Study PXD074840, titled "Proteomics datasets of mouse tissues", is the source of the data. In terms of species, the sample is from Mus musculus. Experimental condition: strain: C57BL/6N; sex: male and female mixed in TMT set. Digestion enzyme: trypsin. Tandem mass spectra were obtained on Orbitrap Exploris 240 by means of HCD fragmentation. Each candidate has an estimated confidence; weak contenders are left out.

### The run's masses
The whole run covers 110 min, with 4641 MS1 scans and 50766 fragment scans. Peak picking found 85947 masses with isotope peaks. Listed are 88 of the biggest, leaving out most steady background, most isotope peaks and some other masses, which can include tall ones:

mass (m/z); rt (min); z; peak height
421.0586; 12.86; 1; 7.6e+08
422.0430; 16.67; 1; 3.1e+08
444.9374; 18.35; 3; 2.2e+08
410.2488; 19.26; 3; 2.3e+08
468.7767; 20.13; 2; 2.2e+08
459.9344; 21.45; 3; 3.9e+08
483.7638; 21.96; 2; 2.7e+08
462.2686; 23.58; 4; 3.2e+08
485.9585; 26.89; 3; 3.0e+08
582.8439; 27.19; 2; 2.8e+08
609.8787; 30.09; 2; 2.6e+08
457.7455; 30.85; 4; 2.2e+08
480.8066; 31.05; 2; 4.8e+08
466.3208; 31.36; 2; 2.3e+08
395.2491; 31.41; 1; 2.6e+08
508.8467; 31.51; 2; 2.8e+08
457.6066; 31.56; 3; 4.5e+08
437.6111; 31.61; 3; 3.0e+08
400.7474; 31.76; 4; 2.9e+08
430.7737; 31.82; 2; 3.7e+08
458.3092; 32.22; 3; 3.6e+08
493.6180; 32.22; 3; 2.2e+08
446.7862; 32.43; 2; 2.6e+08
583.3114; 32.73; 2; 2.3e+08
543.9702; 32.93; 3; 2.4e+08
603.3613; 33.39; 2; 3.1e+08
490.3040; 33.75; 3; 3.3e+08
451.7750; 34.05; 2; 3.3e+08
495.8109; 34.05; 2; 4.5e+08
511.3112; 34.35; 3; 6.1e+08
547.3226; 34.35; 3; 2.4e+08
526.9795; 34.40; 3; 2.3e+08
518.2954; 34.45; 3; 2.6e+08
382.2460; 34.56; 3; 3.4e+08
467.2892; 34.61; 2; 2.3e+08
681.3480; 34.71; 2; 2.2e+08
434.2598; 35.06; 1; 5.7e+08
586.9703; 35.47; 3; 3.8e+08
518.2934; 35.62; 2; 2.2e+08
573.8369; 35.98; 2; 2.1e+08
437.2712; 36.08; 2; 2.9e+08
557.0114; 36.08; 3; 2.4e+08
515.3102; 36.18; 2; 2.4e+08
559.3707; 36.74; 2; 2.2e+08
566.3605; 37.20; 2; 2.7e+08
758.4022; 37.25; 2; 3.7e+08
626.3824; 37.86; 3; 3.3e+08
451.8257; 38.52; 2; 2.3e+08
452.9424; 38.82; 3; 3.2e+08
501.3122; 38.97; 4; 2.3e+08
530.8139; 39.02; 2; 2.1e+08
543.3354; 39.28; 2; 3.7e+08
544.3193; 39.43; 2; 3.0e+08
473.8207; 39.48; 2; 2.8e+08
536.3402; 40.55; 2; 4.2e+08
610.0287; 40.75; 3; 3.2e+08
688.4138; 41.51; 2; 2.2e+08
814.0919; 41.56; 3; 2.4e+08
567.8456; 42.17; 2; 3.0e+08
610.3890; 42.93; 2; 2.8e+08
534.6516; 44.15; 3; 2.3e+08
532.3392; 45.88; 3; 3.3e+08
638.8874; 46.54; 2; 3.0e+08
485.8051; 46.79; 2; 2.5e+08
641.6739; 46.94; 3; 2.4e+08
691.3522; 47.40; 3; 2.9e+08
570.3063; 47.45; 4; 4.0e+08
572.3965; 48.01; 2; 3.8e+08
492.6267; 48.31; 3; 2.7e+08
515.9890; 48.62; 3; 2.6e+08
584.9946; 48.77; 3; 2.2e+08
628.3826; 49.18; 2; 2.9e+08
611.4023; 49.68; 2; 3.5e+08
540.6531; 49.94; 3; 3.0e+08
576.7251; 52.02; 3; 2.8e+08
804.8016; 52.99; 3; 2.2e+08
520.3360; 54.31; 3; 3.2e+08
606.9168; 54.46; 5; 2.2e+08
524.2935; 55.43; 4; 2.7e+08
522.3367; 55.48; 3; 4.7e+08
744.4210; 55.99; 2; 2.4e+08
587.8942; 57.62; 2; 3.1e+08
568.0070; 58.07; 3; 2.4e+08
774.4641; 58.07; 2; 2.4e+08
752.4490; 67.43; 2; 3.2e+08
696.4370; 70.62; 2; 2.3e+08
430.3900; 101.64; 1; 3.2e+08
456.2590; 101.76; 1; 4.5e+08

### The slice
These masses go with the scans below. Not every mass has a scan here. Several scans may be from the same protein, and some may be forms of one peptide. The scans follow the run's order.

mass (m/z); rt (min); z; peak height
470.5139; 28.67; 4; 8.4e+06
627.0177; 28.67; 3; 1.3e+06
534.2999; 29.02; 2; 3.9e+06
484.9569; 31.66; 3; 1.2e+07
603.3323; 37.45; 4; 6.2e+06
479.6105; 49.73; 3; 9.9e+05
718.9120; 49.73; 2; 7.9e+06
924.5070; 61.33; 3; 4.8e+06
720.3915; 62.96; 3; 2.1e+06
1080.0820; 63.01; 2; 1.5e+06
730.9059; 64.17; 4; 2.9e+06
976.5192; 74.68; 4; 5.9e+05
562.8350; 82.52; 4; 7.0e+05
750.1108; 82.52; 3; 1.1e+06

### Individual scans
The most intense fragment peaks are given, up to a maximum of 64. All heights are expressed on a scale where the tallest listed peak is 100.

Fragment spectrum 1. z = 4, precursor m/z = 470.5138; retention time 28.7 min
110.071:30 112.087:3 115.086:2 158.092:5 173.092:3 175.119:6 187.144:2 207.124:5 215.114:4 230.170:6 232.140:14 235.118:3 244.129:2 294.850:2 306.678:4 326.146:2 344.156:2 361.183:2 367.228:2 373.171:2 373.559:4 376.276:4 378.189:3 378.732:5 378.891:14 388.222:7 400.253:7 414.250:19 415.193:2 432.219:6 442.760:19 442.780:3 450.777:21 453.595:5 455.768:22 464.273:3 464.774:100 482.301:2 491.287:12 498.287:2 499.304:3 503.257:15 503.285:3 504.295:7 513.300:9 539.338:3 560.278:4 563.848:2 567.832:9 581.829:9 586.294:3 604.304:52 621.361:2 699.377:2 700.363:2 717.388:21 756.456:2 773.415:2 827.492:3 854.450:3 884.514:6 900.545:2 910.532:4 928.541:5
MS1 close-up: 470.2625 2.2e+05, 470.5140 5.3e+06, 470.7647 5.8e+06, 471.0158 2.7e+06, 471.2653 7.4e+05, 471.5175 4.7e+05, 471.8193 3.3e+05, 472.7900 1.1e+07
Peak assignments: y1 +R (175.119), y2 +G (232.140), y3 +E (361.183), y4 +A (432.219), y5 +A (503.257), y6 +T (604.304), y7 +I (717.388), y8 +H (854.450), b5 (756.456), b5++ (378.732), b6 +A (827.492), b6++ (414.250), b7 +T (928.541), b7++ (464.774), b8++ +P (513.300), b9++ +H (581.829), b9+++ (388.222), y1-NH3 (158.092), y2-NH3 (215.114), y3-NH3 (344.156), y4-NH3 (415.193), y6-H2O (586.294), y7-H2O (699.377), y7-NH3 (700.363), b2-NH3 (498.287), b7-H2O (910.532), b7-H2O++ (455.768), b8-H2O++ (504.295), a7 (900.545), internal AT (173.092), internal PH-CO (207.124), internal PH (235.118), internal TAA (244.129), internal TAAE (373.171), imm(H) (110.071), imm(R-NH3) (112.087), whole tag (230.170)
Sequence: [TMT6plex]-REIAGATPHITAAEGR 99%
From: MICOS complex subunit Mic60 (Immt, Q8CAQ8)

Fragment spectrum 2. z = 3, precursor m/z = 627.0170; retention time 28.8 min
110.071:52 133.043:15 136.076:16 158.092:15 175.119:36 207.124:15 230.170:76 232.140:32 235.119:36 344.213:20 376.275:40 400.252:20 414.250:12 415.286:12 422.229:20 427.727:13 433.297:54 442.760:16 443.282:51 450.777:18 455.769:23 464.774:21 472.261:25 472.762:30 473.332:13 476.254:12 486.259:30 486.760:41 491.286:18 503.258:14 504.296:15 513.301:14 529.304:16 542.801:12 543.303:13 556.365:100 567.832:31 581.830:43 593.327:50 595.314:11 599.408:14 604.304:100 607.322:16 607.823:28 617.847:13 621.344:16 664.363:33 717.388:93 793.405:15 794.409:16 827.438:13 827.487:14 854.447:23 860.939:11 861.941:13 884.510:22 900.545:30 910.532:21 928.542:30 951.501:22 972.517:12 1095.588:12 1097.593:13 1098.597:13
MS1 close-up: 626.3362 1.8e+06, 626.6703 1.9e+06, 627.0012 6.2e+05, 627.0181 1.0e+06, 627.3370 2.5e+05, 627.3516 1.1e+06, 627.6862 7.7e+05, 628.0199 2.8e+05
The same neutral mass as scan 1, at another charge and at about the same time. Recurring here: that scan's b8++, b9++, y1, y2, y5, y6, y7 and y8.
Peak assignments: y1 +R (175.119), y2 +G (232.140), y5 +AAE (503.258), y6 +T (604.304), y7 +I (717.388), y8 +H (854.447), y8++ (427.727), y9 +P (951.501), y9++ (476.254), b6 (827.487), b6++ (414.250), b7 +T (928.542), b7++ (464.774), b8++ +P (513.301), b9++ +H (581.830), y1-NH3 (158.092), b7-H2O (910.532), b7-H2O++ (455.769), b8-H2O++ (504.296), a7 (900.545), precursor-NH3+++ (621.344), imm(H) (110.071), whole tag (230.170)
Sequence: [TMT6plex]-REIAGATPHITAAEGR 99%
From: MICOS complex subunit Mic60 (Immt, Q8CAQ8)

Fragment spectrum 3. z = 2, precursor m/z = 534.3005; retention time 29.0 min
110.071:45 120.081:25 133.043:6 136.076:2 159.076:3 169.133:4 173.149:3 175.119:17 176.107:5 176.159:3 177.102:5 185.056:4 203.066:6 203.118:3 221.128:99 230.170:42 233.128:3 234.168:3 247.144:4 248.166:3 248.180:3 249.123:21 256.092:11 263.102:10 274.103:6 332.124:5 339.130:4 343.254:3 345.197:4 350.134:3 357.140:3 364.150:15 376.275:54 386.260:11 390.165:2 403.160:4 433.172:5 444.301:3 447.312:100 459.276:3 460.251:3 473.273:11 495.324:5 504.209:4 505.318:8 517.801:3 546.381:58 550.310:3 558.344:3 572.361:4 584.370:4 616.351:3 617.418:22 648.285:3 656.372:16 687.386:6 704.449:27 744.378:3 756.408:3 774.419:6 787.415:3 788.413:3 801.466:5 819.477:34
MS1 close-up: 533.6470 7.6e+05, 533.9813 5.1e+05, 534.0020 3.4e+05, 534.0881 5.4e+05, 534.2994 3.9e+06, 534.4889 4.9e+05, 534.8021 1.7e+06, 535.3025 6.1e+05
Peak assignments: y1 +K[TMT6plex] (376.275), y2 +A (447.312), y3 +V (546.381), y4 +A (617.418), y5 +S (704.449), y6 +D (819.477), b2 +TF (249.123), b3 +D (364.150), y6-H2O (801.466), b4-H2O (433.172), b5-H2O (504.209), a2 (221.128), internal SA (159.076), internal DS-H2O (185.056), internal DS (203.066), internal DSA-H2O (256.092), internal FD (263.102), internal DSA (274.103), internal FDS-H2O (332.124), internal FDS (350.134), imm(F) (120.081), whole tag (230.170)
Sequence: TFDSAVAK[TMT6plex] 99%
From: MICOS complex subunit Mic60 (Immt, Q8CAQ8)

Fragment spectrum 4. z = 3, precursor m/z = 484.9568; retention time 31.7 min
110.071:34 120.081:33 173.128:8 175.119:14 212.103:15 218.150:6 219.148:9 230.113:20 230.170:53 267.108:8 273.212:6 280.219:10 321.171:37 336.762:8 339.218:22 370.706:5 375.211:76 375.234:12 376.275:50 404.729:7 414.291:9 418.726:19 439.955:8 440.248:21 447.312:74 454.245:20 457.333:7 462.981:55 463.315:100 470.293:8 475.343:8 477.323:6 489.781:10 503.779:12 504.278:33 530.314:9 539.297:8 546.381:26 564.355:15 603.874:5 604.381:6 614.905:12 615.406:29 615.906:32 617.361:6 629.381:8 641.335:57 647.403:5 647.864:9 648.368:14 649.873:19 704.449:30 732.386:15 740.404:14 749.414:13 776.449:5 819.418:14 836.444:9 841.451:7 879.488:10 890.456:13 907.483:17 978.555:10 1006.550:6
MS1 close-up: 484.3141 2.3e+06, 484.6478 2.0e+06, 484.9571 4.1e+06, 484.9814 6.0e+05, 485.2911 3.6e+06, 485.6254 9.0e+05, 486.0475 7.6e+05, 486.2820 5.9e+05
Relative to scan 3, the neutral mass is about 385.26 Da heavier. Recurring here: that scan's y1, y2, y3 and y5. Moved by the same mass: scan 3's b3 to 749.414 (b4 here).
Peak assignments: y1 +K[TMT6plex] (376.275), y2 +A (447.312), y3 +V (546.381), y5 +SA (704.449), b4 (749.414), b4++ (375.211), b5 +S (836.444), b5++ (418.726), b6 +A (907.483), b6++ (454.245), b7 +V (1006.550), b7++ (503.779), b8++ +A (539.297), b2-NH3 (470.293), b3-NH3 (617.361), b4-NH3 (732.386), b5-NH3 (819.418), b6-NH3 (890.456), a6 (879.488), a7 (978.555), imm(F) (120.081), whole tag (230.170)
Sequence: [TMT6plex]-RTFDSAVAK[TMT6plex] 99%
From: MICOS complex subunit Mic60 (Immt, Q8CAQ8)

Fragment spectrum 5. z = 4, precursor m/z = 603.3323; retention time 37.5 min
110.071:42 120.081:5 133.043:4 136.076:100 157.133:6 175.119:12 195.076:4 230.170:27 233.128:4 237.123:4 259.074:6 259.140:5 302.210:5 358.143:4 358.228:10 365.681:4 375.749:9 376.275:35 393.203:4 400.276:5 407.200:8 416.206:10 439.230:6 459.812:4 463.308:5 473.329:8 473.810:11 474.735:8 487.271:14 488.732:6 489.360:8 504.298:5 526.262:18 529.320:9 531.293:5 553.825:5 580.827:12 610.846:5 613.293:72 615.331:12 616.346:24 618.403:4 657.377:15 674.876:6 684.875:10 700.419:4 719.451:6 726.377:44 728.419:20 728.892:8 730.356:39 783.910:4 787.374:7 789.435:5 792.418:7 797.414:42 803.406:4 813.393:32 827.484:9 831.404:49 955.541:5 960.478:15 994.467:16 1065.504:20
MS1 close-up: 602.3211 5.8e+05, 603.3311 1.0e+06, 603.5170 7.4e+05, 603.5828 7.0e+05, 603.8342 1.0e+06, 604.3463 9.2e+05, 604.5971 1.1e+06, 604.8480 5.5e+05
Peak assignments: y1 +K[TMT6plex] (376.275), y3++ +AR (302.210), y7++ (531.293), y8++ +V (580.827), y9++ +A (616.346), y10++ +H (684.875), y12++ +QS (792.418), b2 +[TMT6plex]-GI (400.276), b3 +E (529.320), b4 +Q (657.377), b5 +A (728.419), b6 +V (827.484), b7 +Q (955.541), y12-NH3++ (783.910), a5 (700.419), imm(H) (110.071), whole tag (230.170)
Sequence: [TMT6plex]-GIEQAVQSHAVAEEEARK[TMT6plex] 99%
From: MICOS complex subunit Mic60 (Immt, Q8CAQ8)

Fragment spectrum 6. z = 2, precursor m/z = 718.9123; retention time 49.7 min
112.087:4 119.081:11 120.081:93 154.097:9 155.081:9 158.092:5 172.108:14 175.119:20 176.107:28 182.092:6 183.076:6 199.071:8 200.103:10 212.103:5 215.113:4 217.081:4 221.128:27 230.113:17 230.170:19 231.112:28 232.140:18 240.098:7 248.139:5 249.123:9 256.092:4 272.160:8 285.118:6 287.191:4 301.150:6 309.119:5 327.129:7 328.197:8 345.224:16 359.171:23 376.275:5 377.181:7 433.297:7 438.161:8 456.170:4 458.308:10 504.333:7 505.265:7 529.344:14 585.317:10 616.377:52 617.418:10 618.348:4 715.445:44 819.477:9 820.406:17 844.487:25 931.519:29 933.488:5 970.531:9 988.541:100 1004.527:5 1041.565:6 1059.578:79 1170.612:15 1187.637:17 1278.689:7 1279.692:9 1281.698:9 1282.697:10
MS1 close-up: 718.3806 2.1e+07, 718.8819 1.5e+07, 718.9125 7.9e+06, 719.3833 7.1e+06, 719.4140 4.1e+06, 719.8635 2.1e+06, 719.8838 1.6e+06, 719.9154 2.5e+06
Peak assignments: y1 +K[TMT6plex] (376.275), y2 +G (433.297), y3 +A (504.333), y4 +L (617.418), y6 +SD (819.477), b1 +[TMT6plex]-G (287.191), b3 +MS (505.265), b4 +I (618.348), b6 +SD (820.406), b7 +L (933.488), b8 +A (1004.527), whole tag (230.170)
Sequence: [TMT6plex]-GMSISDLAGK[TMT6plex] 90%
From: MICOS complex subunit Mic60 (Immt, Q8CAQ8)

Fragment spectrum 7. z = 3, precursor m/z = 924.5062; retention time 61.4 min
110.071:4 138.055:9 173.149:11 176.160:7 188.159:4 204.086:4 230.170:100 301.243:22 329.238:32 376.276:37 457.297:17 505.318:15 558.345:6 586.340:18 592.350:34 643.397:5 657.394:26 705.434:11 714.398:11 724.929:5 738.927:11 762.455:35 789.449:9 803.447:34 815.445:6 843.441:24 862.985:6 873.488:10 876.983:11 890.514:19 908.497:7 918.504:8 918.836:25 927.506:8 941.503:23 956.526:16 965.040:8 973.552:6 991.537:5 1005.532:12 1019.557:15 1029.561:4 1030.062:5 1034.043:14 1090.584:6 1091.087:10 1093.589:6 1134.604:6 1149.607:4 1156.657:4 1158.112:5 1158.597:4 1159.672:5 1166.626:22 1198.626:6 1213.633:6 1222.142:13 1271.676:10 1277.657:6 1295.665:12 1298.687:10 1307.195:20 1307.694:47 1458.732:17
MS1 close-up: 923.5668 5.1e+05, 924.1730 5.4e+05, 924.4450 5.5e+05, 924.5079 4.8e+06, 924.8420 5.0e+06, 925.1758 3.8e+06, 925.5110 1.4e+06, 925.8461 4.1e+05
Peak assignments: y1 +K[TMT6plex] (376.276), y2 +E (505.318), y3 +S (592.350), y4 +L (705.434), y5 +G (762.455), y6 +Q (890.514), y7 +E (1019.557), y8 +F (1166.626), y9 +E (1295.665), y10 +Y (1458.732), y11++ +K[TMT6plex] (908.497), y12++ +L (965.040), y13++ +E (1029.561), y14++ +Q (1093.589), y15++ +E (1158.112), y16++ +Q (1222.142), b1 +[TMT6plex]-V (329.238), b2 +Q (457.297), b3 +E (586.340), b4 +Q (714.398), b5 +E (843.441), b6 +L (956.526), b7++ +K[TMT6plex] (657.394), b8++ +Y (738.927), b9++ +E (803.447), b10++ +F (876.983), b11++ +E (941.503), b12++ +Q (1005.532), b13++ +G (1034.043), b14++ +L (1090.584), b16++ +SE (1198.626), y6-NH3 (873.488), y8-NH3 (1149.607), y9-H2O (1277.657), y16-NH3++ (1213.633), a1 (301.243), a3 (558.345), a5 (815.445), precursor-H2O+++ (918.504), precursor-NH3+++ (918.836), whole tag (230.170), y13++ iso1 (1030.062), b14++ iso1 (1091.087)
Sequence: [TMT6plex]-VQEQELK[TMT6plex]YEFEQGLSEK[TMT6plex] 99%
From: MICOS complex subunit Mic60 (Immt, Q8CAQ8)

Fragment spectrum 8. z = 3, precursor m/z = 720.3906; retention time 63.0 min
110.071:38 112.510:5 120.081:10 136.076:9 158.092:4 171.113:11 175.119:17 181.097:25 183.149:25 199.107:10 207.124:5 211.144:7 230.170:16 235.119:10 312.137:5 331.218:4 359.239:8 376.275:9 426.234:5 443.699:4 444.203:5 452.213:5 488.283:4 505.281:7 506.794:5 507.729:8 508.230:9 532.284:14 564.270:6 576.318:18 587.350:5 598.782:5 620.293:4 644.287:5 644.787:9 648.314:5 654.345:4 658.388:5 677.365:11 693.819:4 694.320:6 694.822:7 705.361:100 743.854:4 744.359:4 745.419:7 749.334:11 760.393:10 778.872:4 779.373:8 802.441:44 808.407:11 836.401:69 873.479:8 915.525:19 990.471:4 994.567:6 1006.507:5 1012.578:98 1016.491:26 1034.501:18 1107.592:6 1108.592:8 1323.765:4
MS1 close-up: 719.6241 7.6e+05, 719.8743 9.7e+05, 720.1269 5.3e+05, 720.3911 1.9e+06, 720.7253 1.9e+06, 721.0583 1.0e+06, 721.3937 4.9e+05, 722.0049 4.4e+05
Peak assignments: y1 +R (175.119), y3 +AI (359.239), y4 +E (488.283), y5 +V (587.350), y6 +A (658.388), y7 +S (745.419), y8 +G (802.441), y9 +L (915.525), y10 +P (1012.578), y10++ (506.794), y13 +PTI (1323.765), b1 +[TMT6plex]-T (331.218), b3 +SS (505.281), b4 +A (576.318), b5 +E (705.361), b6 +M (836.401), b8 +PT (1034.501), y1-NH3 (158.092), y10-H2O (994.567), b8-H2O (1016.491), a5 (677.365), a6 (808.407), a8 (1006.507), internal LG (171.113), internal PT-H2O (181.097), internal IP-CO (183.149), internal PT (199.107), internal IP (211.144), internal PLGSA (426.234), whole tag (230.170)
Sequence: [TMT6plex]-TSSAEMPTIPLGSAVEAIR 99%
From: MICOS complex subunit Mic60 (Immt, Q8CAQ8)

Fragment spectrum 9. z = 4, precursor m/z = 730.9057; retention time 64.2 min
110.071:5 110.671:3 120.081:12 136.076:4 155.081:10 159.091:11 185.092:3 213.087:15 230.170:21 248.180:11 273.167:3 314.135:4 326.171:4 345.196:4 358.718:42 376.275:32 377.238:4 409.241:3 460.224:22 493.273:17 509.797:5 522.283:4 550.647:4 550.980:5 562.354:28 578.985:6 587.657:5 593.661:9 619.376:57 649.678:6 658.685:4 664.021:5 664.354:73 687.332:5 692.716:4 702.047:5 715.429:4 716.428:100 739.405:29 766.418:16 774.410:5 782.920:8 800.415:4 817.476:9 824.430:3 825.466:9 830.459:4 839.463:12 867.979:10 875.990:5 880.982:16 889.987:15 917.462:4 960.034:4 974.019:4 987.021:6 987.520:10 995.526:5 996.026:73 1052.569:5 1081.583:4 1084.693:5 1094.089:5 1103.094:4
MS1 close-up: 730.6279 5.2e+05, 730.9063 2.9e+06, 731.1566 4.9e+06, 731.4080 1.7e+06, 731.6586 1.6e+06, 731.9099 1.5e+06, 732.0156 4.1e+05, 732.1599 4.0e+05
Peak assignments: y1 +K[TMT6plex] (376.275), y2 +W (562.354), y3 +G (619.376), y4 +P (716.428), y4++ (358.718), y5 +T (817.476), y5++ (409.241), b1 +[TMT6plex]-D (345.196), b2 +D (460.224), b8++ (739.405), b8+++ (493.273), b9++ +S (782.920), b9+++ (522.283), b10++ +I (839.463), b11++ +T (889.987), b11+++ (593.661), b13++ +PD (996.026), b13+++ (664.354), b14++ +I (1052.569), b14+++ (702.047), b15++ +T (1103.094), y2-NH3++ (273.167), b9-NH3++ (774.410), b10-H2O++ (830.459), b11-H2O++ (880.982), b13-H2O++ (987.021), b13-NH3++ (987.520), b15-H2O++ (1094.089), internal PG (155.081), internal PD-CO (185.092), internal PD (213.087), internal TPD (314.135), internal PDI (326.171), imm(F) (120.081), imm(W) (159.091), whole tag (230.170)
Sequence: [TMT6plex]-DDFRK[TMT6plex]ELDSITPDITPGWK[TMT6plex] 99%
From: MICOS complex subunit Mic60 (Immt, Q8CAQ8)

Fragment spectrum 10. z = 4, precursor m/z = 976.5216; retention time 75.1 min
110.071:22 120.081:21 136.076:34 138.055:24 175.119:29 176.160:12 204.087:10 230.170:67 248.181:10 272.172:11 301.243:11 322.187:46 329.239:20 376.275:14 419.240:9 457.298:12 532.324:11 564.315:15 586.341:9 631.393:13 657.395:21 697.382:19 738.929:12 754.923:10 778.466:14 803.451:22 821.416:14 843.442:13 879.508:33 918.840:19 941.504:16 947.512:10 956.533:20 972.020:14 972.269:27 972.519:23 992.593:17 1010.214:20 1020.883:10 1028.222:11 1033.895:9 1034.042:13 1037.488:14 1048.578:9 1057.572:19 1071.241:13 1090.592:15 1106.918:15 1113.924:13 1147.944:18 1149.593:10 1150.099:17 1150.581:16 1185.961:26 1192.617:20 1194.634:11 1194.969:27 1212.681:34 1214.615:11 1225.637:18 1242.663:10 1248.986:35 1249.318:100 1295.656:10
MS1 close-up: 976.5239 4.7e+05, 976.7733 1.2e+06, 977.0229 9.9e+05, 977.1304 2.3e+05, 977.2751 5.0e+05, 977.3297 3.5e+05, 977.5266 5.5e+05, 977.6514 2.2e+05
Against scan 7, this peptide measures about 1131.56 Da heavier. Recurring here: scan 7's b5, b6, b7++, b8++, b9++, b11++, b13++ and b14++.
Peak assignments: y1 +R (175.119), y2 +F (322.187), y4 +LE (564.315), y6 +QE (821.416), y8 +SE (1037.488), y9 +L (1150.581), y14++ (947.512), y17++ +FEQ (1149.593), y19++ +YE (1295.656), y21+++ +LK[TMT6plex] (1020.883), b1 +[TMT6plex]-V (329.239), b2 +Q (457.298), b3 +E (586.341), b5 +QE (843.442), b6 +L (956.533), b7++ +K[TMT6plex] (657.395), b8++ +Y (738.929), b9++ +E (803.451), b11++ +FE (941.504), b13++ +QG (1034.042), b14++ +L (1090.592), b20+++ (1028.222), b22+++ +QE (1113.924), b24+++ +LE (1194.634), a1 (301.243), precursor-H2O++++ (972.020), precursor-NH3++++ (972.269), imm(F) (120.081), imm(Y) (136.076), whole tag (230.170), precursor-NH3++++ iso1 (972.519), y17++ iso1 (1150.099), b24+++ iso1 (1194.969)
Sequence: [TMT6plex]-VQEQELK[TMT6plex]YEFEQGLSEK[TMT6plex]LSEQELEFR 99%
From: MICOS complex subunit Mic60 (Immt, Q8CAQ8)

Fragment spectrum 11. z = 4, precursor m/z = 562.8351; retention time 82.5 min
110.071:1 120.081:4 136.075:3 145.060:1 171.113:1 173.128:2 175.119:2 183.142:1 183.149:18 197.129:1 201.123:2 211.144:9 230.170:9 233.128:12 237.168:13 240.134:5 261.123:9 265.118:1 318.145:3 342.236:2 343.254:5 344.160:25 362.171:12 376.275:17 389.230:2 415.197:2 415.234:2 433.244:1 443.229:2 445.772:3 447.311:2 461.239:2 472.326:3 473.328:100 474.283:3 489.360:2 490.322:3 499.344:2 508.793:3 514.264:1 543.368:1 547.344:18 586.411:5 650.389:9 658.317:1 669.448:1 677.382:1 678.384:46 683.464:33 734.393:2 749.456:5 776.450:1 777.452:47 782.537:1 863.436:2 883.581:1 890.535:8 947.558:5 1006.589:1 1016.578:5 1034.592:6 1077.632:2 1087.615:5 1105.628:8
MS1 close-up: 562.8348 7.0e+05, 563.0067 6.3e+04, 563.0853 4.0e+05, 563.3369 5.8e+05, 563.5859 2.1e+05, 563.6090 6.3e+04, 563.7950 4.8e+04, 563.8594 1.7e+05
Peak assignments: y1 +K[TMT6plex] (376.275), y2 +P (473.328), y2++ (237.168), y3 +L (586.411), y4 +P (683.464), y4++ (342.236), y5 +V (782.537), y6 +T (883.581), b1 +[TMT6plex]-L (343.254), b2 +F (490.322), b3 +G (547.344), b4 +M (678.384), b5 +V (777.452), b6 +L (890.535), b7 +G (947.558), b8 +S (1034.592), b9 +A (1105.628), b8-H2O (1016.578), b9-H2O (1087.615), a4 (650.389), a5 (749.456), a8 (1006.589), a9 (1077.632), internal GS (145.060), internal LG (171.113), internal TV-CO (173.128), internal PL-CO (183.149), internal VP (197.129), internal TV (201.123), internal PL (211.144), internal PY-CO (233.128), internal PY (261.123), internal YT (265.118), internal PYT-H2O (344.160), internal PYT (362.171), internal PYTV (461.239), imm(F) (120.081), imm(Y) (136.075), whole tag (230.170)
Sequence: [TMT6plex]-LFGMVLGSAPYTVPLPK[TMT6plex] 99%
From: MICOS complex subunit Mic60 (Immt, Q8CAQ8)

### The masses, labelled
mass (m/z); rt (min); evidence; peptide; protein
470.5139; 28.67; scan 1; [TMT6plex]-REIAGATPHITAAEGR; Immt
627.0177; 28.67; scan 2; [TMT6plex]-REIAGATPHITAAEGR; Immt
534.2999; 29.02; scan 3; TFDSAVAK[TMT6plex]; Immt
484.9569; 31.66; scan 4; [TMT6plex]-RTFDSAVAK[TMT6plex]; Immt
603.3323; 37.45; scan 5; [TMT6plex]-GIEQAVQSHAVAEEEARK[TMT6plex]; Immt
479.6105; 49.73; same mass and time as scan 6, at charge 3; [TMT6plex]-GMSISDLAGK[TMT6plex]; Immt
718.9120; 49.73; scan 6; [TMT6plex]-GMSISDLAGK[TMT6plex]; Immt
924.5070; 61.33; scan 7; [TMT6plex]-VQEQELK[TMT6plex]YEFEQGLSEK[TMT6plex]; Immt
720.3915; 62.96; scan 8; [TMT6plex]-TSSAEMPTIPLGSAVEAIR; Immt
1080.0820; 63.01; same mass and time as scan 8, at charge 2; [TMT6plex]-TSSAEMPTIPLGSAVEAIR; Immt
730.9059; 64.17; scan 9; [TMT6plex]-DDFRK[TMT6plex]ELDSITPDITPGWK[TMT6plex]; Immt
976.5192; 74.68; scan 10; [TMT6plex]-VQEQELK[TMT6plex]YEFEQGLSEK[TMT6plex]LSEQELEFR; Immt
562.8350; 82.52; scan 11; [TMT6plex]-LFGMVLGSAPYTVPLPK[TMT6plex]; Immt
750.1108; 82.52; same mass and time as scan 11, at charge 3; [TMT6plex]-LFGMVLGSAPYTVPLPK[TMT6plex]; Immt

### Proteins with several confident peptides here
- Scans 1, 2, 3, 4, 5, 6, 7, 8, 9, 10 and 11: 10 peptides of MICOS complex subunit Mic60 (Immt, Q8CAQ8). These scans cover residues 85-101, 314-329, 366-394, 442-450, 499-524, 547-564 and 581-599 of its 757 residues.